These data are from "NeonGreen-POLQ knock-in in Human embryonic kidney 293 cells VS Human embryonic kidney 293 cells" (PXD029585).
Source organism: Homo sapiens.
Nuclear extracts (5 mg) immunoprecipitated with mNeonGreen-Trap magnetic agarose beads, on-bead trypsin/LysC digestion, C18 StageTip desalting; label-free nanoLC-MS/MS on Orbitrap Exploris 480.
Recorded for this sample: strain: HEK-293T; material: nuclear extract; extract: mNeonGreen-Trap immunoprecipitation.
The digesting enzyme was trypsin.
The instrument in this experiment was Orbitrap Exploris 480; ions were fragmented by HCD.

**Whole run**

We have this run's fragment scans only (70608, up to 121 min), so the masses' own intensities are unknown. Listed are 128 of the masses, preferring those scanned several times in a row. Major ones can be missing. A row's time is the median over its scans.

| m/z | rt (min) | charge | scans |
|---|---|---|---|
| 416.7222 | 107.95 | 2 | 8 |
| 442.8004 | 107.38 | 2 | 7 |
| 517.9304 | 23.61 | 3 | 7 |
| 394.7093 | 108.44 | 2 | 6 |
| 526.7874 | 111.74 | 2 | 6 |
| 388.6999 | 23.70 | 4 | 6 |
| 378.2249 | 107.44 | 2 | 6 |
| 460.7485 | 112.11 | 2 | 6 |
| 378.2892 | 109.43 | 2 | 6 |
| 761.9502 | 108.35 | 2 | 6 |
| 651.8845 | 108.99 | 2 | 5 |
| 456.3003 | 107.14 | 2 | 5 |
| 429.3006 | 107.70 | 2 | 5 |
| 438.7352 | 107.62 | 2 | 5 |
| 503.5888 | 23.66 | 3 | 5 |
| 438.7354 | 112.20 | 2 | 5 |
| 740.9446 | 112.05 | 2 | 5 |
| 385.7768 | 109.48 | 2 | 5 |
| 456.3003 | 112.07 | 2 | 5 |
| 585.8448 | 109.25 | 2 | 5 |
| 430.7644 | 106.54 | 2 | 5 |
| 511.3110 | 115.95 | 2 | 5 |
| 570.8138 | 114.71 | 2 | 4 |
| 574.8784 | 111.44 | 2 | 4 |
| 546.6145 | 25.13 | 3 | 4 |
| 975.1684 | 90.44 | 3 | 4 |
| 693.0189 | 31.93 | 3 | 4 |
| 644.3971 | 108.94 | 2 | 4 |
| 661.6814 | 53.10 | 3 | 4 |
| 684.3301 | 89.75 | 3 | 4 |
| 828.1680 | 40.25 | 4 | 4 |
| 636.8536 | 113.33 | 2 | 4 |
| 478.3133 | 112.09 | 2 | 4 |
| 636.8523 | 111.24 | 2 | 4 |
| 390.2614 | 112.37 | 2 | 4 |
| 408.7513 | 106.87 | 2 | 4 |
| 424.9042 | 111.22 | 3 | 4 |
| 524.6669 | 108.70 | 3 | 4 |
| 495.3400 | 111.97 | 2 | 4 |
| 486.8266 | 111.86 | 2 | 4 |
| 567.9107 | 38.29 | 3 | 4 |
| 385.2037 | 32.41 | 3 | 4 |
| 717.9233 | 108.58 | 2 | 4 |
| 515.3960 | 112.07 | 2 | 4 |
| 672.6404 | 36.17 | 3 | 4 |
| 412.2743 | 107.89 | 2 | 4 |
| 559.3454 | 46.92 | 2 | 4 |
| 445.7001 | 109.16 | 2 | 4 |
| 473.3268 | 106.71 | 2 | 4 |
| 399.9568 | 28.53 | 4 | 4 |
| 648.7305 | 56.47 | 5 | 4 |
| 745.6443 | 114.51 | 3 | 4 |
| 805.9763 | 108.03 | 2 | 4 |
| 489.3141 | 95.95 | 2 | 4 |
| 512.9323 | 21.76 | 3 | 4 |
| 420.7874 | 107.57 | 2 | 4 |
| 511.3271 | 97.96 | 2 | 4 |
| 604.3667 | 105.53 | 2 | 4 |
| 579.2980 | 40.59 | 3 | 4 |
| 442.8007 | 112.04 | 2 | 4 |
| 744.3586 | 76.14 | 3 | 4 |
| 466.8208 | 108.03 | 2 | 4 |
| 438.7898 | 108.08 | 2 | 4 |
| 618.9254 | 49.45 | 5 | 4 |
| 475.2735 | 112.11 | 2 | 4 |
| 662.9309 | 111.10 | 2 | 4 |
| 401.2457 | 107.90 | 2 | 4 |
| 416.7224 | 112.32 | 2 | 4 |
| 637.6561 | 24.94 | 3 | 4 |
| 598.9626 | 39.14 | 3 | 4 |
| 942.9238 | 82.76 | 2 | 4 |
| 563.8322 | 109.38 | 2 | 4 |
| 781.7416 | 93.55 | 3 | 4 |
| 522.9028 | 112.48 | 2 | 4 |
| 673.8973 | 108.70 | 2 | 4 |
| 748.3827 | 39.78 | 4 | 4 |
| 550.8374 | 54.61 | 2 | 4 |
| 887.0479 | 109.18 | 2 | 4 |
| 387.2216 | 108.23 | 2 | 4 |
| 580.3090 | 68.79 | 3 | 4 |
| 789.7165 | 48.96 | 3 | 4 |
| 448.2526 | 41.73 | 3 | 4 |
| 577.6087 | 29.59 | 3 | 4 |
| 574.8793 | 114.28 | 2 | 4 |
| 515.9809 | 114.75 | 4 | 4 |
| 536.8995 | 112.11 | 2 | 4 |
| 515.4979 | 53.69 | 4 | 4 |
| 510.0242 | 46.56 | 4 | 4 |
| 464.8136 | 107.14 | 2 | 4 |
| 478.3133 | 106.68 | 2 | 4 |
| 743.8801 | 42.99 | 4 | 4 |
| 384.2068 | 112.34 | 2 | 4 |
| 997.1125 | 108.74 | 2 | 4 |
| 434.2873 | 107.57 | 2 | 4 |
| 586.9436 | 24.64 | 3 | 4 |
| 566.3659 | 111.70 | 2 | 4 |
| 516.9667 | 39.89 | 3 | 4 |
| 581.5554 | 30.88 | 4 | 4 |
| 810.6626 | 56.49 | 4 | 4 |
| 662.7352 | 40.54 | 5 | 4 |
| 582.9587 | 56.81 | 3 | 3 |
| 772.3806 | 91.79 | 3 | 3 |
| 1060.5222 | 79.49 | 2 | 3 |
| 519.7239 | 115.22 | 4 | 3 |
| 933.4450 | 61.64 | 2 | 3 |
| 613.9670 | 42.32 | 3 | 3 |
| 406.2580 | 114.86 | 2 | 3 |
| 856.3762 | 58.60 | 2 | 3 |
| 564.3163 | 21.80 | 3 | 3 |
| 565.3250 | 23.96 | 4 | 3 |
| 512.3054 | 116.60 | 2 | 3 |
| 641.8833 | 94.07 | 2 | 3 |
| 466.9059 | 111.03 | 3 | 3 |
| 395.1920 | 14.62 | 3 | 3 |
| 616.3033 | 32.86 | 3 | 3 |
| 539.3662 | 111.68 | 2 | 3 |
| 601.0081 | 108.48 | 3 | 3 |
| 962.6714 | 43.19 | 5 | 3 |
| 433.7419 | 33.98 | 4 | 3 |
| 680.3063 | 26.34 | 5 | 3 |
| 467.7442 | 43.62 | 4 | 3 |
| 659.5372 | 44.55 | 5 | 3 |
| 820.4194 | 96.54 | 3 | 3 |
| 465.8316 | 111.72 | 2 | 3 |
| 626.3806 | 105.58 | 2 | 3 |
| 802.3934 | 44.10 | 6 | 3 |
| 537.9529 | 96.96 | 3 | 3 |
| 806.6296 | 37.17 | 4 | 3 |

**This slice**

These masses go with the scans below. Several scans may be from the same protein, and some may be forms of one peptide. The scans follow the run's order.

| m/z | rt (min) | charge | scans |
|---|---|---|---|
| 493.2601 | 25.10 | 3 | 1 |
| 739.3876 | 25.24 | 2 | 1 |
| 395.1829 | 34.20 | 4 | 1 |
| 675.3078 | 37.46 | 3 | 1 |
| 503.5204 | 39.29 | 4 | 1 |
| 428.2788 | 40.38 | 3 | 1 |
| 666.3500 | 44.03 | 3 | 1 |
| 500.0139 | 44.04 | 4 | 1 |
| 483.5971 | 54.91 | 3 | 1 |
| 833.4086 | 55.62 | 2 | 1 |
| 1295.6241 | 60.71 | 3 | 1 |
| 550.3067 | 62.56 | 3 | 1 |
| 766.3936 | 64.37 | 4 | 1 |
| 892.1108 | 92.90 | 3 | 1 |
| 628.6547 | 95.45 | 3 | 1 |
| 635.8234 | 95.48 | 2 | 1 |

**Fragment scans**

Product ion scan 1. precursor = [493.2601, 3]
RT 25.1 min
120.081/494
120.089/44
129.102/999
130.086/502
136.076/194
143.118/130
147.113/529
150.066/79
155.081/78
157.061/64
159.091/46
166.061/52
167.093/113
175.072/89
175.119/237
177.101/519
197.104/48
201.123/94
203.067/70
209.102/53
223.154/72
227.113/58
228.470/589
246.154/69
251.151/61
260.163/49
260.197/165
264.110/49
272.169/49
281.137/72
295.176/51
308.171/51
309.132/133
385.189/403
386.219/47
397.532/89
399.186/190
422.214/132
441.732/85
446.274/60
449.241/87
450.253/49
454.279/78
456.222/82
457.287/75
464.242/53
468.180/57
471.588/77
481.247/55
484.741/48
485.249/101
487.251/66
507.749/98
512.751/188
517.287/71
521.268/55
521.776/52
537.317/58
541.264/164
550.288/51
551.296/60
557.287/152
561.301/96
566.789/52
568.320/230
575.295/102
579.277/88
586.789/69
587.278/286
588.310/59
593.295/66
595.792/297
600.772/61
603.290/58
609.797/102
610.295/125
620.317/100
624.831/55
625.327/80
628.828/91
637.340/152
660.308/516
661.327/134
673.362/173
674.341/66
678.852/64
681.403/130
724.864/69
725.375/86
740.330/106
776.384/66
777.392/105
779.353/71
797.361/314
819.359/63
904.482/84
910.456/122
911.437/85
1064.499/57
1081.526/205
Likeliest peptide: GFSRPDHLNGHIK [99%]
Protein: POZ-, AT hook-, and zinc finger-containing protein 1 (PATZ1, Q9HBE1)
Annotated peaks:
* 120.081 = imm F
* 129.102 = y1-H2O
* 130.086 = y1-NH3
* 147.113 = y1
* 177.101 = a2
* 260.197 = y2
* 308.171 = int GHI
* 309.132 = int NGH
* 399.186 = b7²⁺
* 422.214 = int HLNG
* 454.279 = y4
* 456.222 = int SRPD
* 487.251 = precursor-H2O³⁺
* 512.751 = b9²⁺
* 541.264 = b10²⁺
* 551.296 = y5-NH3
* 568.320 = y5
* 609.797 = b11²⁺
* 610.295 = b11²⁺ M+1
* 628.828 = y11-NH3²⁺
* 637.340 = y11²⁺
* 660.308 = b6
* 681.403 = y6
* 779.353 = b7-H2O
* 797.361 = b7
* 910.456 = b8
* 1064.499 = b10-NH3
* 1081.526 = b10

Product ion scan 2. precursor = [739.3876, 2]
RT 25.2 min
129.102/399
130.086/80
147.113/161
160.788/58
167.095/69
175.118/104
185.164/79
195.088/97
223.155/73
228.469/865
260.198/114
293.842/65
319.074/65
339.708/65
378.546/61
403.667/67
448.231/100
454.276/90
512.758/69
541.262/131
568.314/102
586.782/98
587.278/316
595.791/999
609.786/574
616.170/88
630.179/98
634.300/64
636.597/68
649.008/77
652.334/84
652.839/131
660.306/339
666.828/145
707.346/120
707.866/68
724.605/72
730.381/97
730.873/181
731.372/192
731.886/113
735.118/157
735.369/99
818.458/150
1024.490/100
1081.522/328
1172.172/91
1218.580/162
The same neutral mass as scan 1, at another charge and at about the same time. Recurring here: that scan's b9²⁺, b10, b10²⁺, b11²⁺, y1, y2, y4 and y5.
Likeliest peptide: GFSRPDHLNGHIK [99%]
Protein: POZ-, AT hook-, and zinc finger-containing protein 1 (PATZ1, Q9HBE1)
Annotated peaks:
* 129.102 = y1-H2O
* 130.086 = y1-NH3
* 147.113 = y1
* 260.198 = y2
* 448.231 = b4
* 454.276 = y4
* 512.758 = b9²⁺
* 541.262 = b10²⁺
* 568.314 = y5
* 609.786 = b11²⁺
* 660.306 = b6
* 730.381 = precursor-H2O²⁺
* 730.873 = precursor-NH3²⁺
* 731.372 = precursor-NH3²⁺ M+1
* 818.458 = y7
* 1024.490 = b9
* 1081.522 = b10
* 1218.580 = b11

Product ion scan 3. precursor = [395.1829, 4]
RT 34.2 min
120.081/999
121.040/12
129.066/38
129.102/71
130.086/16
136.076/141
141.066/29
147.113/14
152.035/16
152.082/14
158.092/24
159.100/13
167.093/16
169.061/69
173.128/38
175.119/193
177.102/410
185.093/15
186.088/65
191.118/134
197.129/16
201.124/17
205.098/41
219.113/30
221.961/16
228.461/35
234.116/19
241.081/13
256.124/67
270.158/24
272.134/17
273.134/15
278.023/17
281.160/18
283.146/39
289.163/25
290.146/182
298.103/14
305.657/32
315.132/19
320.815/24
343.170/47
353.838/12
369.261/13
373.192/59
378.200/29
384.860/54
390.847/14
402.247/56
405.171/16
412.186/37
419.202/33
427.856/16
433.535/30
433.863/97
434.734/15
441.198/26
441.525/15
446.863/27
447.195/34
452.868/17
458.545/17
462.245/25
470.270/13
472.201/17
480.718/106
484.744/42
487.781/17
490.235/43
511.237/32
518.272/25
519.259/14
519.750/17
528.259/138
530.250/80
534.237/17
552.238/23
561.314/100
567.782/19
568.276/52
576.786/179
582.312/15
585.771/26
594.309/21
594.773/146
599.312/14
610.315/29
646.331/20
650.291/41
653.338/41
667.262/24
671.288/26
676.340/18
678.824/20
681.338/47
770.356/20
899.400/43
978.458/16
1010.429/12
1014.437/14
Likeliest peptide: GFGQEVHRDFDDR [99%]
Protein: SR-related and CTD-associated factor 8 (SCAF8, Q9UPN6)
Annotated peaks:
* 120.081 = imm F
* 158.092 = y1-NH3
* 175.119 = y1
* 177.102 = a2
* 186.088 = int GQ
* 205.098 = b2
* 272.134 = y2-H2O
* 290.146 = y2
* 315.132 = int GQE
* 320.815 = y7³⁺
* 353.838 = y8³⁺
* 405.171 = y3
* 412.186 = y6²⁺
* 419.202 = int RDF
* 458.545 = y11³⁺
* 472.201 = y7-NH3²⁺
* 480.718 = y7²⁺
* 530.250 = y8²⁺
* 534.237 = y4-H2O
* 552.238 = y4
* 585.771 = y9-H2O²⁺
* 594.773 = y9²⁺
* 650.291 = y10-NH3²⁺
* 667.262 = y5

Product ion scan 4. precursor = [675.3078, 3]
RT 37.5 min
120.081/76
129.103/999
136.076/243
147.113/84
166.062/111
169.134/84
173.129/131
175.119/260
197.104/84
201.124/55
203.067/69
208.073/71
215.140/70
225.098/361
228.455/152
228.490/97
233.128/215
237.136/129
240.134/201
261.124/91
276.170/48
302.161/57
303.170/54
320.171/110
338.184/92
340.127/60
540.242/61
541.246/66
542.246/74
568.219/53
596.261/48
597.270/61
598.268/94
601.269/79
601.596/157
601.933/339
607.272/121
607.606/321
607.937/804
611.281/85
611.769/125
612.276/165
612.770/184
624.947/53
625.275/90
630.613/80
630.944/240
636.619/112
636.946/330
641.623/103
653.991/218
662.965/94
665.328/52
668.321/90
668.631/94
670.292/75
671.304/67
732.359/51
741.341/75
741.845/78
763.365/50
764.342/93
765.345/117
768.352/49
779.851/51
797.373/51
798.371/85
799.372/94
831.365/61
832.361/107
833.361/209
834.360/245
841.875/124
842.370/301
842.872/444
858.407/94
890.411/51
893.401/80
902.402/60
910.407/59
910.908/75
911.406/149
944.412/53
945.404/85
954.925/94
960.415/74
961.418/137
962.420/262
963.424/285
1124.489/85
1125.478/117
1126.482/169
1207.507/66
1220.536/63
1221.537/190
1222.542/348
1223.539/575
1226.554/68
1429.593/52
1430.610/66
Likeliest peptide: HTMDLTVEGFQSWMWR [25%]
Protein: Transmembrane protein 120A (TMEM120A, Q9BXJ8), if the peptide is right
Annotated peaks:
* 120.081 = imm F
* 175.119 = y1
* 540.242 = y8-H2O²⁺
* 598.268 = b5
* 765.345 = y5
* 798.371 = b7
* 832.361 = b14²⁺
* 893.401 = y6
* 1226.554 = y9

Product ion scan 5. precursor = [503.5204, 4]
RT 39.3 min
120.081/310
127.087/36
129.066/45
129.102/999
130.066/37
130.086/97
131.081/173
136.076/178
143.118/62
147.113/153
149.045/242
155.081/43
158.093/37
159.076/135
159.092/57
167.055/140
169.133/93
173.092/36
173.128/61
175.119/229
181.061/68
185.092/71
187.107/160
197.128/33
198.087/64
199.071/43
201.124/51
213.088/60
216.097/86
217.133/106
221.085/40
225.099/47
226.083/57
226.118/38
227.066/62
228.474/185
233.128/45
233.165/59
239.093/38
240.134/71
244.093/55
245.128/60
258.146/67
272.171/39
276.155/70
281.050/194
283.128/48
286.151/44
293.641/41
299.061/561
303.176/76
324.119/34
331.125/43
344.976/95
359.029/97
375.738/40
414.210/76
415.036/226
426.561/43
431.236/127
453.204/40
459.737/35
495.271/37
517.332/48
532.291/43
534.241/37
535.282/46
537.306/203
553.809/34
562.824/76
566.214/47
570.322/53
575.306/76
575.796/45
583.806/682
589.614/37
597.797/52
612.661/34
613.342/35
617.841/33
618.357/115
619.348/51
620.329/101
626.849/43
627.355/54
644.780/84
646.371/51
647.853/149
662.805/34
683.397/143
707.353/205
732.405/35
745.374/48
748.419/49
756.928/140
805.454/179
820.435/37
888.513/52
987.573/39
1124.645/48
Likeliest peptide: ASQDPFLQHVNKELKEK [99%]
Protein: U3 small nucleolar RNA-associated protein 25 homolog (UTP25, Q68CQ4)
Annotated peaks:
* 120.081 = imm F
* 129.102 = y1-H2O
* 130.066 = y2-NH3²⁺
* 130.086 = y1-NH3
* 131.081 = a2
* 147.113 = y1
* 159.076 = b2
* 258.146 = y2-H2O
* 276.155 = y2
* 331.125 = int SQD
* 517.332 = y4
* 537.306 = y13³⁺
* 562.824 = y9²⁺
* 617.841 = y10-H2O²⁺
* 626.849 = y10²⁺
* 627.355 = y10²⁺ M+1
* 646.371 = y5
* 683.397 = y11²⁺
* 748.419 = y12-NH3²⁺
* 756.928 = y12²⁺
* 805.454 = y13²⁺
* 888.513 = y7
* 987.573 = y8
* 1124.645 = y9

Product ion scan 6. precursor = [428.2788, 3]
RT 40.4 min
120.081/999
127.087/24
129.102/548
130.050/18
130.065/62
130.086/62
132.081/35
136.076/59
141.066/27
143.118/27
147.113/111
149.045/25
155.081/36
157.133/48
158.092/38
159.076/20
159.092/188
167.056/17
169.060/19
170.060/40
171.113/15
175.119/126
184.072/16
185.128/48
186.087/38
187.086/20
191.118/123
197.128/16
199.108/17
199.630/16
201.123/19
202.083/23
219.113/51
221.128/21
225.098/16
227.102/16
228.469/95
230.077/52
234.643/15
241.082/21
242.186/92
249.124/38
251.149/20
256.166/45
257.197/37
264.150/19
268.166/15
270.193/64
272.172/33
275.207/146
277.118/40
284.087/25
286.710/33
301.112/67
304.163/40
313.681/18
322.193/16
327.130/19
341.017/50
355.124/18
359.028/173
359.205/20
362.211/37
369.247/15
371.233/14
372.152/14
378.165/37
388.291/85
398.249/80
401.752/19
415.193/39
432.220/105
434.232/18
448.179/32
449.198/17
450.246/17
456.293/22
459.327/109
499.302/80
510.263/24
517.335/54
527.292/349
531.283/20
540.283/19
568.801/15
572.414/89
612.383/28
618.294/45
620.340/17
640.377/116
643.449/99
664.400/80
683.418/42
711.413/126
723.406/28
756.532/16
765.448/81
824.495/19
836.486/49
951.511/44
Likeliest peptide: RLQELALALKK [99%]
Protein: Transmembrane protein 120A (TMEM120A, Q9BXJ8)
Annotated peaks:
* 127.087 = b2-NH3²⁺
* 129.102 = y1-H2O
* 130.086 = y1-NH3
* 147.113 = y1
* 191.118 = b3-NH3²⁺
* 199.630 = b3²⁺
* 256.166 = int ALA
* 257.197 = y2-H2O
* 264.150 = b4²⁺
* 270.193 = b2
* 275.207 = y2
* 286.710 = y5²⁺
* 369.247 = int LALA
* 388.291 = y3
* 398.249 = b3
* 459.327 = y4
* 510.263 = b4-NH3
* 527.292 = b4
* 572.414 = y5
* 612.383 = a5
* 640.377 = b5
* 643.449 = y6
* 683.418 = a6
* 711.413 = b6
* 756.532 = y7
* 824.495 = b7

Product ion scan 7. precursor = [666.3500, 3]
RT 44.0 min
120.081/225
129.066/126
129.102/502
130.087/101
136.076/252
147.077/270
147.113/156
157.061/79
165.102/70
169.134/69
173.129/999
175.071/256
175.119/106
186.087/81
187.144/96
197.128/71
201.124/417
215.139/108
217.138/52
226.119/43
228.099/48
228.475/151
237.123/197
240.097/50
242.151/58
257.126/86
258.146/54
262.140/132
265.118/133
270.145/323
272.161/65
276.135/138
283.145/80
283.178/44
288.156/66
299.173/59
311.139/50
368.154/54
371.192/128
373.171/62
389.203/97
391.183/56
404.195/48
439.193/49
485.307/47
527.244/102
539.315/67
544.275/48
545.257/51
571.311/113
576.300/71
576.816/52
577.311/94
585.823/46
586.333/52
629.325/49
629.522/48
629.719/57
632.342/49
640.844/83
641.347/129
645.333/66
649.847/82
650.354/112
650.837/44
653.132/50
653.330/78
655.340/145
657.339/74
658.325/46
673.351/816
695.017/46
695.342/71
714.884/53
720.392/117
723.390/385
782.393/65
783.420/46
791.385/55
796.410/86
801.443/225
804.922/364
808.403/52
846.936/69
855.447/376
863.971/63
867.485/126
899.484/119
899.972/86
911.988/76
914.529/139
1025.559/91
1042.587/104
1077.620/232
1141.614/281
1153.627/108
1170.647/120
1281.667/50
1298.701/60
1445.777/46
Likeliest peptide: SSLTYFQQQLKPGKEDK [99%]
Protein: Lysine-specific demethylase 2B (KDM2B, Q8NHM5)
Annotated peaks:
* 120.081 = imm F
* 129.102 = y1-H2O
* 130.087 = y1-NH3
* 136.076 = imm Y
* 147.077 = a2
* 147.113 = y1
* 157.061 = b2-H2O
* 173.129 = int SL-CO
* 175.071 = b2
* 187.144 = int LT-CO
* 197.128 = int LT-H2O
* 201.124 = int SL
* 215.139 = int LT
* 237.123 = int TY-CO
* 242.151 = int QL
* 257.126 = int QQ
* 258.146 = int KE
* 262.140 = y2
* 265.118 = int TY
* 270.145 = b3-H2O
* 276.135 = int FQ
* 283.145 = int YF-CO
* 283.178 = int KPG
* 288.156 = b3
* 311.139 = int YF
* 371.192 = b4-H2O
* 373.171 = y3-H2O
* 389.203 = b4
* 391.183 = y3
* 404.195 = int FQQ
* 527.244 = int PGKED
* 576.300 = y5
* 576.816 = y10-H2O²⁺
* 577.311 = y10-NH3²⁺
* 585.823 = y10²⁺
* 641.347 = y11-NH3²⁺
* 655.340 = y6-H2O
* 673.351 = y6
* 714.884 = y12-NH3²⁺
* 723.390 = y12²⁺
* 796.410 = y13-NH3²⁺
* 801.443 = y7
* 804.922 = y13²⁺
* 846.936 = y14-NH3²⁺
* 855.447 = y14²⁺
* 911.988 = y15²⁺
* 914.529 = y8
* 1025.559 = y9-NH3
* 1042.587 = y9
* 1153.627 = y10-NH3
* 1170.647 = y10
* 1281.667 = y11-NH3
* 1298.701 = y11
* 1445.777 = y12

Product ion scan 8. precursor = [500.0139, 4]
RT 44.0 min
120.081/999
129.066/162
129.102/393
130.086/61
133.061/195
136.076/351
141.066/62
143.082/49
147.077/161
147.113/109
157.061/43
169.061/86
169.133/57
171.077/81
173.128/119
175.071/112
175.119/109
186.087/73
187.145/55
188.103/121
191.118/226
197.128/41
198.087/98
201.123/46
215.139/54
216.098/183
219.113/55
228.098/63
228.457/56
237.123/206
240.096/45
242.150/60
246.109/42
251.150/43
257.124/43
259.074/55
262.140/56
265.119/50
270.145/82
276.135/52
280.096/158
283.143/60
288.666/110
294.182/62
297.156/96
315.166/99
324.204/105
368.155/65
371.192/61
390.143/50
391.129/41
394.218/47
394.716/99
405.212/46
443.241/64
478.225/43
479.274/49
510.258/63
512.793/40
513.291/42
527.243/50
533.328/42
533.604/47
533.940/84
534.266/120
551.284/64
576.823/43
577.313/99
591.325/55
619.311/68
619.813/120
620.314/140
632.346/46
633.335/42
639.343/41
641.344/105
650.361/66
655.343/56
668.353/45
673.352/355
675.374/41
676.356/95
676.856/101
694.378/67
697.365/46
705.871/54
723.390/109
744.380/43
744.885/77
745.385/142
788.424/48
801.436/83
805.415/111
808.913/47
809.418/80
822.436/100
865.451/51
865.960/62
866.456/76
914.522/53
The same neutral mass as scan 7, in a different charge state and at about the same time. Shared peaks include scan 7's b2, y1, y2, y6, y8 and y12²⁺.
Likeliest peptide: SSLTYFQQQLKPGKEDK [90%]
Protein: Lysine-specific demethylase 2B (KDM2B, Q8NHM5)
Annotated peaks:
* 120.081 = imm F
* 129.102 = y1-H2O
* 130.086 = y1-NH3
* 136.076 = imm Y
* 147.077 = a2
* 147.113 = y1
* 157.061 = b2-H2O
* 175.071 = b2
* 262.140 = y2
* 270.145 = b3-H2O
* 297.156 = int GKE-H2O
* 315.166 = int GKE
* 371.192 = b4-H2O
* 512.793 = y9-H2O²⁺
* 513.291 = y9-H2O²⁺ M+1
* 527.243 = int PGKED
* 576.823 = y10-H2O²⁺
* 577.313 = y10-NH3²⁺
* 641.344 = y11-NH3²⁺
* 655.343 = y6-H2O
* 673.352 = y6
* 723.390 = y12²⁺
* 914.522 = y8

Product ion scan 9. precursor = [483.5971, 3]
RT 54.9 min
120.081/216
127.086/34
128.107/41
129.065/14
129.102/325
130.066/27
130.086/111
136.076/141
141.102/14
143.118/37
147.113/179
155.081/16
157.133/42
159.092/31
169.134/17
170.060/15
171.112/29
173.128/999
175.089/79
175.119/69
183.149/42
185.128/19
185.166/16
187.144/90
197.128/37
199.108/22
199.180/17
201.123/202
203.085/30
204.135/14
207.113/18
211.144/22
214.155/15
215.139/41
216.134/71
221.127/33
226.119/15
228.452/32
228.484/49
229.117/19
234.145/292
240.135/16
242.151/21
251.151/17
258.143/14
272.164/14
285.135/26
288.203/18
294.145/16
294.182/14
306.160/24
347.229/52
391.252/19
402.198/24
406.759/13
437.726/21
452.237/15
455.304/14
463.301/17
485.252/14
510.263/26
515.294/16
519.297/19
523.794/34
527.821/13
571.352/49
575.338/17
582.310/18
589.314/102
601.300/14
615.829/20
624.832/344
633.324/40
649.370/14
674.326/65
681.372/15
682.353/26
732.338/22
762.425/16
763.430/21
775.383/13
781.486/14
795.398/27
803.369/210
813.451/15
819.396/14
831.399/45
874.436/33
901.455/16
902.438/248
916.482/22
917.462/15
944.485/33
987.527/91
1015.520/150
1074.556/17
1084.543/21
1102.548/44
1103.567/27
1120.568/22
Likeliest peptide: SLAMSRLDEVISK [99%]
Protein: Death domain-associated protein 6 (DAXX, Q9UER7)
Annotated peaks:
* 129.102 = y1-H2O
* 130.086 = y1-NH3
* 147.113 = y1
* 157.133 = int LA-CO
* 173.128 = a2
* 175.089 = int AM-CO
* 185.128 = int LA
* 201.123 = b2
* 203.085 = int AM
* 215.139 = y4-NH3²⁺
* 216.134 = y2-H2O
* 229.117 = int LD
* 234.145 = y2
* 272.164 = b3
* 347.229 = y3
* 437.726 = b8²⁺
* 523.794 = y9²⁺
* 575.338 = y5
* 589.314 = y10²⁺
* 615.829 = y11-H2O²⁺
* 624.832 = y11²⁺
* 681.372 = y12²⁺
* 874.436 = b8
* 1074.556 = a10
* 1084.543 = b10-H2O
* 1102.548 = b10

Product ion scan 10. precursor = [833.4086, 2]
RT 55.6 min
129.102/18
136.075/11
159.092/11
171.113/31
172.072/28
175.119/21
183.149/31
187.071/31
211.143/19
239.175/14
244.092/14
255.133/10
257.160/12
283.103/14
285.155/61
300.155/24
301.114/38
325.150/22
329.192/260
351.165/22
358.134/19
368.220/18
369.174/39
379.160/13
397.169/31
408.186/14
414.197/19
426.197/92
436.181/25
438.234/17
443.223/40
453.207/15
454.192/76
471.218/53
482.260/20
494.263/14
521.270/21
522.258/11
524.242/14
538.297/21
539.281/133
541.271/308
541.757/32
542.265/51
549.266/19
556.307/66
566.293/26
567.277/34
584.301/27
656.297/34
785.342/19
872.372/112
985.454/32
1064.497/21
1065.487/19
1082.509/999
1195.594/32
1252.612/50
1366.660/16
Likeliest peptide: LGENGLPISEDPDGPR [99%]
Protein: POZ-, AT hook-, and zinc finger-containing protein 1 (PATZ1, Q9HBE1)
Annotated peaks:
* 171.113 = b2
* 172.072 = int NG
* 175.119 = y1
* 183.149 = int LP-CO
* 187.071 = int GE
* 211.143 = int LP
* 244.092 = int EN
* 283.103 = int GEN-H2O
* 285.155 = int NGL
* 300.155 = b3
* 301.114 = int GEN
* 329.192 = y3
* 358.134 = int GENG
* 397.169 = b4-NH3
* 414.197 = b4
* 443.223 = a5
* 453.207 = b5-H2O
* 454.192 = b5-NH3
* 471.218 = b5
* 524.242 = y5-NH3
* 541.271 = y5
* 541.757 = y10²⁺
* 556.307 = a6
* 566.293 = b6-H2O
* 567.277 = b6-NH3
* 584.301 = b6
* 656.297 = y6
* 785.342 = y7
* 872.372 = y8
* 985.454 = y9
* 1064.497 = y10-H2O
* 1065.487 = y10-NH3
* 1082.509 = y10
* 1195.594 = y11
* 1252.612 = y12
* 1366.660 = y13

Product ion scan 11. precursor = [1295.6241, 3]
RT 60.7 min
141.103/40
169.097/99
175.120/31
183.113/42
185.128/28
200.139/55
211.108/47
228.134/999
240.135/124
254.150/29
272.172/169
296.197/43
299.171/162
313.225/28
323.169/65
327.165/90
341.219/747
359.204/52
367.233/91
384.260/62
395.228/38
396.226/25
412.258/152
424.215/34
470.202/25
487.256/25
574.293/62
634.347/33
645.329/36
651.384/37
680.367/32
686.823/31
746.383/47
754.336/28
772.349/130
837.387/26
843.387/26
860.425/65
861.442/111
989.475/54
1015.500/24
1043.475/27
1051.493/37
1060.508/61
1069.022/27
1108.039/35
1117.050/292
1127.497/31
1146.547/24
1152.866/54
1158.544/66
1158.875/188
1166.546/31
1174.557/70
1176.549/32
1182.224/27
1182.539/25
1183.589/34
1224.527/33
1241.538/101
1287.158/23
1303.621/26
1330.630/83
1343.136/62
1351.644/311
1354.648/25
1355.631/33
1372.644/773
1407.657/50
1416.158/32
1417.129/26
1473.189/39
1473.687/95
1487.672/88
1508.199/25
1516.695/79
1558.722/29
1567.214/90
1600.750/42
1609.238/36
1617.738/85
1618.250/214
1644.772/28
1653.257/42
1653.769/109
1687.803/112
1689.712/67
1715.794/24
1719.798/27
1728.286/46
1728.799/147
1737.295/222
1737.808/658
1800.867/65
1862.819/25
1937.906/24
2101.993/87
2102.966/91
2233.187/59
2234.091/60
Likeliest peptide: LNLAPAATTSNEPSGNNPPTHLSLDPTNAENTASQSPR [99%]
Protein: Death domain-associated protein 6 (DAXX, Q9UER7)
Annotated peaks:
* 141.103 = int AP-CO
* 169.097 = int AP
* 175.120 = y1
* 185.128 = int LA
* 200.139 = a2
* 211.108 = b2-NH3
* 228.134 = b2
* 240.135 = int APA
* 272.172 = y2
* 299.171 = int NLA
* 313.225 = a3
* 323.169 = y6²⁺
* 341.219 = b3
* 359.204 = y3
* 384.260 = a4
* 395.228 = b4-NH3
* 396.226 = int NLAP
* 412.258 = b4
* 470.202 = int PSGNN
* 487.256 = y4
* 574.293 = y5
* 634.347 = b7-NH3
* 645.329 = y6
* 651.384 = b7
* 686.823 = y13²⁺
* 746.383 = y7
* 843.387 = y8-NH3
* 860.425 = y8
* 989.475 = y9
* 1043.475 = y10-NH3
* 1060.508 = y10
* 1108.039 = y21-H2O²⁺
* 1117.050 = y21²⁺
* 1166.546 = b12-NH3
* 1174.557 = y11
* 1182.224 = y35³⁺
* 1183.589 = b12
* 1343.136 = y26-NH3²⁺
* 1351.644 = y26²⁺
* 1354.648 = y13-H2O
* 1355.631 = y13-NH3
* 1372.644 = y13
* 1407.657 = b15-NH3
* 1416.158 = y27²⁺
* 1473.189 = y28²⁺
* 1473.687 = y28²⁺ M+1
* 1487.672 = y14
* 1508.199 = y29-NH3²⁺
* 1516.695 = y29²⁺
* 1558.722 = y30-NH3²⁺
* 1567.214 = y30²⁺
* 1600.750 = y15
* 1609.238 = y31-NH3²⁺
* 1617.738 = y31²⁺
* 1618.250 = y31²⁺ M+1
* 1644.772 = y32-NH3²⁺
* 1653.257 = y32²⁺
* 1653.769 = y32²⁺ M+1
* 1687.803 = y16
* 1728.286 = y34-H2O²⁺
* 1728.799 = y34-NH3²⁺
* 1737.295 = y34²⁺
* 1737.808 = y34²⁺ M+1
* 1800.867 = y17
* 1937.906 = y18

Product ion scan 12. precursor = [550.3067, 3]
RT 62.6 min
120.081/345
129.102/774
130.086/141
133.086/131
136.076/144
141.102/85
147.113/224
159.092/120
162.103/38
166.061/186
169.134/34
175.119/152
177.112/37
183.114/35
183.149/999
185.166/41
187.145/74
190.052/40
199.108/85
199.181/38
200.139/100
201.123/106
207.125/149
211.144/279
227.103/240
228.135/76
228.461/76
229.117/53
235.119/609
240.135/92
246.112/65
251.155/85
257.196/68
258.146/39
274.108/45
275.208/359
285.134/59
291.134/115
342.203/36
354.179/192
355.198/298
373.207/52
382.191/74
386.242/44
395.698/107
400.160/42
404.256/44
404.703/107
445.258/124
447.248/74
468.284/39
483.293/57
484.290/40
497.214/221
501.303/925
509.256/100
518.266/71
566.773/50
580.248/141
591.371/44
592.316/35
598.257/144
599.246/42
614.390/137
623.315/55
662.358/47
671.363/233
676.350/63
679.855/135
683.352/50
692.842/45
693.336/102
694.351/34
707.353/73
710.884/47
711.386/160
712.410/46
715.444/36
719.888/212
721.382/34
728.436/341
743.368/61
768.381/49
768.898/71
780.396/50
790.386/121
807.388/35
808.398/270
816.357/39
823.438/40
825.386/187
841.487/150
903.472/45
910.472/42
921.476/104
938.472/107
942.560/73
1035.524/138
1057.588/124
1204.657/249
Likeliest peptide: GPGFKYASNLPGSLLK [65%] or GPGFKYASLNPGSLLK [25%]
Protein: Lysine-specific demethylase 2B (KDM2B, Q8NHM5), if the peptide is right
Annotated peaks, assuming the first:
* 120.081 = imm F
* 129.102 = y1-H2O
* 130.086 = y1-NH3
* 136.076 = imm Y
* 147.113 = y1
* 187.145 = y3²⁺
* 395.698 = b8-H2O²⁺
* 404.703 = b8²⁺
* 509.256 = b10-H2O²⁺
* 518.266 = b10²⁺
* 614.390 = y6
* 790.386 = b8-H2O
* 808.398 = b8
* 1035.524 = b10

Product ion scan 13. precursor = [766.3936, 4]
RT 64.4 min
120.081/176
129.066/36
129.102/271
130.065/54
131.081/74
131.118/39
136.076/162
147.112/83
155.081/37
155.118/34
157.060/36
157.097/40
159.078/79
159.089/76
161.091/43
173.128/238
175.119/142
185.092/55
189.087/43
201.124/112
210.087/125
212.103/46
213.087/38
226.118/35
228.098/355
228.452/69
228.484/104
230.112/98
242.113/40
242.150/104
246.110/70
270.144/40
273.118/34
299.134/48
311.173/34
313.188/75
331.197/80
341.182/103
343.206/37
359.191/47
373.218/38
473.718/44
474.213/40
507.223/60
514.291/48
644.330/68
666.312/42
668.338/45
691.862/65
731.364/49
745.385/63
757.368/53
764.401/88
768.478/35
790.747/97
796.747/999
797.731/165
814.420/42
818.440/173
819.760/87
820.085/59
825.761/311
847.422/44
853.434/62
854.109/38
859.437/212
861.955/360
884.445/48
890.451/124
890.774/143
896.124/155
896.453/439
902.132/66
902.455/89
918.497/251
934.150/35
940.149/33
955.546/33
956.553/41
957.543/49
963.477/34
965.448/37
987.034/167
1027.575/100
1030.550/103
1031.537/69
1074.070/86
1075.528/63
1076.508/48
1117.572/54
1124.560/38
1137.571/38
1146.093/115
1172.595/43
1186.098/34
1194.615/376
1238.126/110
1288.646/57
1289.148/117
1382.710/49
Likeliest peptide: ASSLQTSPGSSSHLSPRPPLGSSLSPWWR [99%]
Protein: Lysine-specific demethylase 2B (KDM2B, Q8NHM5)
Annotated peaks:
* 131.081 = a2
* 155.081 = int PG
* 157.097 = int SP-CO
* 159.078 = b2
* 159.089 = imm W
* 161.091 = int TS-CO
* 173.128 = int SL-CO
* 175.119 = y1
* 185.092 = int SP
* 189.087 = int TS
* 201.124 = int SL
* 212.103 = int QT-H2O
* 228.098 = b3-H2O
* 230.112 = int QT
* 242.113 = int SPG
* 242.150 = int LQ
* 246.110 = b3
* 331.197 = a4
* 341.182 = b4-H2O
* 359.191 = b4
* 644.330 = y4
* 691.862 = y12²⁺
* 731.364 = y5
* 745.385 = y20³⁺
* 764.401 = y21³⁺
* 796.747 = y22³⁺
* 818.440 = y14²⁺
* 825.761 = y23³⁺
* 853.434 = y15-NH3²⁺
* 859.437 = y24³⁺
* 861.955 = y15²⁺
* 902.132 = y25³⁺
* 918.497 = y16²⁺
* 963.477 = b28³⁺
* 987.034 = y17²⁺
* 1030.550 = y18²⁺
* 1074.070 = y19²⁺
* 1075.528 = y9
* 1117.572 = y20²⁺
* 1137.571 = y21-NH3²⁺
* 1146.093 = y21²⁺
* 1186.098 = y22-NH3²⁺
* 1194.615 = y22²⁺
* 1238.126 = y23²⁺
* 1288.646 = y24²⁺
* 1289.148 = y24²⁺ M+1
* 1382.710 = y12

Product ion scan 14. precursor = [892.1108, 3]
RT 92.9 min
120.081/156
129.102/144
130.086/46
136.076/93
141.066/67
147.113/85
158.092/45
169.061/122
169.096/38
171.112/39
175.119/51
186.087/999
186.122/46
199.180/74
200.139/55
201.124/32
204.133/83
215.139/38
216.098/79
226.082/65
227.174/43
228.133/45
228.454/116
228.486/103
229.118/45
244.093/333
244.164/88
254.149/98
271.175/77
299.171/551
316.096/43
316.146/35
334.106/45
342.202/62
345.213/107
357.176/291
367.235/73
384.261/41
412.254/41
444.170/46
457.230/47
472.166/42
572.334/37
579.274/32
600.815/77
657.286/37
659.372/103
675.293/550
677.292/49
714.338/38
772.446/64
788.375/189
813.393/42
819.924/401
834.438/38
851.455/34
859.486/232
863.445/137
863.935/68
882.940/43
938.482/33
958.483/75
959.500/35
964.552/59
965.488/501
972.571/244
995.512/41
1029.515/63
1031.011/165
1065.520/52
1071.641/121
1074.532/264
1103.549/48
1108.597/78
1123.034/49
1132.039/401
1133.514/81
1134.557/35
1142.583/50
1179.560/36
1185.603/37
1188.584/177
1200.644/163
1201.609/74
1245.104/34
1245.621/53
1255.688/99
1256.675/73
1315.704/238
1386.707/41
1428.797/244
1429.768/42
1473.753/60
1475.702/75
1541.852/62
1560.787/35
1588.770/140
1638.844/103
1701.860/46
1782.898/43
Likeliest peptide: ANLLDSMFGSP[+15.9949]GGLRE[-18.0106]AGILPCGLCGK [30%] or ANLLDSMFGSPGGLRE[-18.0106]AGILP[+15.9949]CGLCGK [10%]
Protein: POZ-, AT hook-, and zinc finger-containing protein 1 (PATZ1, Q9HBE1), if the peptide is right
Annotated peaks, assuming the first:
* 120.081 = imm F
* 129.102 = y1-H2O
* 130.086 = y1-NH3
* 147.113 = y1
* 158.092 = a2
* 169.061 = b2-NH3
* 171.112 = int GL
* 186.087 = b2
* 186.122 = y2-H2O
* 199.180 = int LL-CO
* 200.139 = int NL-CO
* 201.124 = int LD-CO
* 204.133 = y2
* 227.174 = int LL
* 228.133 = int NL
* 229.118 = int LD
* 271.175 = a3
* 299.171 = b3
* 316.096 = int DSM-H2O
* 334.106 = int DSM
* 342.202 = int LLD
* 384.261 = a4
* 412.254 = b4
* 813.393 = b16-H2O²⁺
* 819.924 = y17²⁺
* 863.445 = y18²⁺
* 882.940 = y19-H2O²⁺
* 965.488 = y20²⁺
* 1031.011 = y21²⁺
* 1065.520 = y22-H2O²⁺
* 1074.532 = y22²⁺
* 1123.034 = y23-H2O²⁺
* 1132.039 = y23²⁺
* 1142.583 = y12
* 1179.560 = y24-H2O²⁺
* 1188.584 = y24²⁺
* 1245.104 = y25²⁺
* 1638.844 = y17
* 1782.898 = y19

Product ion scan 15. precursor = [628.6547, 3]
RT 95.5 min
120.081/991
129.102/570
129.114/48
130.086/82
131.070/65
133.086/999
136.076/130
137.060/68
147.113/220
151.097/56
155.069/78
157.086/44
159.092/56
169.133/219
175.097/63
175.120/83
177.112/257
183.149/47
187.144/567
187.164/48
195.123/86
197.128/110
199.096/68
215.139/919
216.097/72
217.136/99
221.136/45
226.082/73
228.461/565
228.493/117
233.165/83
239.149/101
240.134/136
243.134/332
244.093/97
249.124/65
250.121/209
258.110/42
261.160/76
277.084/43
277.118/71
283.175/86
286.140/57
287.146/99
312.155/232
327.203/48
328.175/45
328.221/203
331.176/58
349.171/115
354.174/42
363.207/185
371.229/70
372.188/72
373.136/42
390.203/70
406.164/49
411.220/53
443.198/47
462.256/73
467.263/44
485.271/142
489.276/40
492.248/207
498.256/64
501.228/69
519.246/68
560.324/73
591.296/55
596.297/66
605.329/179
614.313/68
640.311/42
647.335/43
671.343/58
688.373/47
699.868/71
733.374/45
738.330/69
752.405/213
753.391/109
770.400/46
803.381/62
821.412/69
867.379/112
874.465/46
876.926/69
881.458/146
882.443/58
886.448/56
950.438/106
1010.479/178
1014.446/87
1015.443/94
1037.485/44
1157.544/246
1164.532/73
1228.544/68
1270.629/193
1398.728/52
Likeliest peptide: LENEKLFEEFLELCK [99%]
Protein: Death domain-associated protein 6 (DAXX, Q9UER7)
Annotated peaks:
* 120.081 = imm F
* 129.102 = y1-H2O
* 130.086 = y1-NH3
* 147.113 = y1
* 215.139 = a2
* 243.134 = b2
* 250.121 = y2
* 354.174 = int NEK-H2O
* 363.207 = y3
* 371.229 = int EKL
* 372.188 = int NEK
* 373.136 = int ENE
* 390.203 = int LFE
* 485.271 = int NEKL
* 492.248 = y4
* 501.228 = int ENEK
* 519.246 = int LFEE
* 596.297 = b5-H2O
* 605.329 = y5
* 614.313 = b5
* 640.311 = b10²⁺
* 699.868 = y11²⁺
* 752.405 = y6
* 821.412 = y13²⁺
* 874.465 = b7
* 876.926 = y14-H2O²⁺
* 1010.479 = y8
* 1157.544 = y9
* 1270.629 = y10
* 1398.728 = y11

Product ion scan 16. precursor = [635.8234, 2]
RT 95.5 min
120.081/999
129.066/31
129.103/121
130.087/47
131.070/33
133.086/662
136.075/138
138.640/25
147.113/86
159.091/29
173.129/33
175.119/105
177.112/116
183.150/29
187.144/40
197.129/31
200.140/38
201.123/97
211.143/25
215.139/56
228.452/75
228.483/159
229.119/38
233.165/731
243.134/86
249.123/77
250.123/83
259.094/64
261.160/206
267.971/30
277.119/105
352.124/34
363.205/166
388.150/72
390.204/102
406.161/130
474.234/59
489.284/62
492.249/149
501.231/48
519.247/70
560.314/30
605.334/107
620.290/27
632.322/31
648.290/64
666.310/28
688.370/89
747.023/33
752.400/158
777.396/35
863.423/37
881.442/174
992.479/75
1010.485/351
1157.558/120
Relative to scan 15, the neutral mass is about 613.31 Da lighter. Shared peaks include that scan's y1, y2, y3, y4, y5, y6, y8 and y9. Shifted by that mass: that scan's b7 to 261.160 (b2 here).
Likeliest peptide: LFEEFLELCK [99%]
Protein: Death domain-associated protein 6 (DAXX, Q9UER7)
Annotated peaks:
* 120.081 = imm F
* 129.103 = y1-H2O
* 130.087 = y1-NH3
* 147.113 = y1
* 215.139 = int LE-CO
* 233.165 = a2
* 243.134 = int LE
* 249.123 = int FE-CO
* 250.123 = y2
* 259.094 = int EE
* 261.160 = b2
* 277.119 = int FE
* 363.205 = y3
* 388.150 = int FEE-H2O
* 390.204 = b3
* 406.161 = int FEE
* 474.234 = y4-H2O
* 492.249 = y4
* 501.231 = b4-H2O
* 519.247 = b4
* 605.334 = y5
* 666.310 = b5
* 752.400 = y6
* 863.423 = y7-H2O
* 881.442 = y7
* 992.479 = y8-H2O
* 1010.485 = y8
* 1157.558 = y9

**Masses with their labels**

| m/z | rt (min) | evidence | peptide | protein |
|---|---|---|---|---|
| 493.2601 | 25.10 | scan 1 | GFSRPDHLNGHIK | PATZ1 |
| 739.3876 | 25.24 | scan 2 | GFSRPDHLNGHIK | PATZ1 |
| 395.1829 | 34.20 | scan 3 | GFGQEVHRDFDDR | SCAF8 |
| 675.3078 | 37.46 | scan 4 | HTMDLTVEGFQSWMWR (only a guess) | TMEM120A, if the peptide is right |
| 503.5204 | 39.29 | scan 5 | ASQDPFLQHVNKELKEK | UTP25 |
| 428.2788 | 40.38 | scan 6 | RLQELALALKK | TMEM120A |
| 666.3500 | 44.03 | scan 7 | SSLTYFQQQLKPGKEDK | KDM2B |
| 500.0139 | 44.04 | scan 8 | SSLTYFQQQLKPGKEDK | KDM2B |
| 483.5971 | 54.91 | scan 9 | SLAMSRLDEVISK | DAXX |
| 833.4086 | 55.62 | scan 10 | LGENGLPISEDPDGPR | PATZ1 |
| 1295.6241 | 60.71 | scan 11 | LNLAPAATTSNEPSGNNPPTHLSLDPTNAENTASQSPR | DAXX |
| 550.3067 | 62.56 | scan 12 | GPGFKYASNLPGSLLK (uncertain) | KDM2B, if the peptide is right |
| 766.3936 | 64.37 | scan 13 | ASSLQTSPGSSSHLSPRPPLGSSLSPWWR | KDM2B |
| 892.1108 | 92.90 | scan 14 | ANLLDSMFGSP[+15.9949]GGLRE[-18.0106]AGILPCGLCGK (only a guess) | PATZ1, if the peptide is right |
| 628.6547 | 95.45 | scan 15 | LENEKLFEEFLELCK | DAXX |
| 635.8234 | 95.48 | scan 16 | LFEEFLELCK | DAXX |

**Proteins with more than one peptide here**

- Scans 1, 2 and 10: 2 peptides of POZ-, AT hook-, and zinc finger-containing protein 1 (PATZ1, Q9HBE1). These scans cover residues 331-346 and 421-433 of its 687 residues. Scan 14 may belong here too.
- Scans 7, 8 and 13: 2 peptides of Lysine-specific demethylase 2B (KDM2B, Q8NHM5). These scans cover residues 818-863 of its 1336 residues. Scan 12 may belong here too.
- Scans 9, 11, 15 and 16: 4 peptides of Death domain-associated protein 6 (DAXX, Q9UER7). These scans cover residues 61-75, 143-180 and 366-378 of its 740 residues.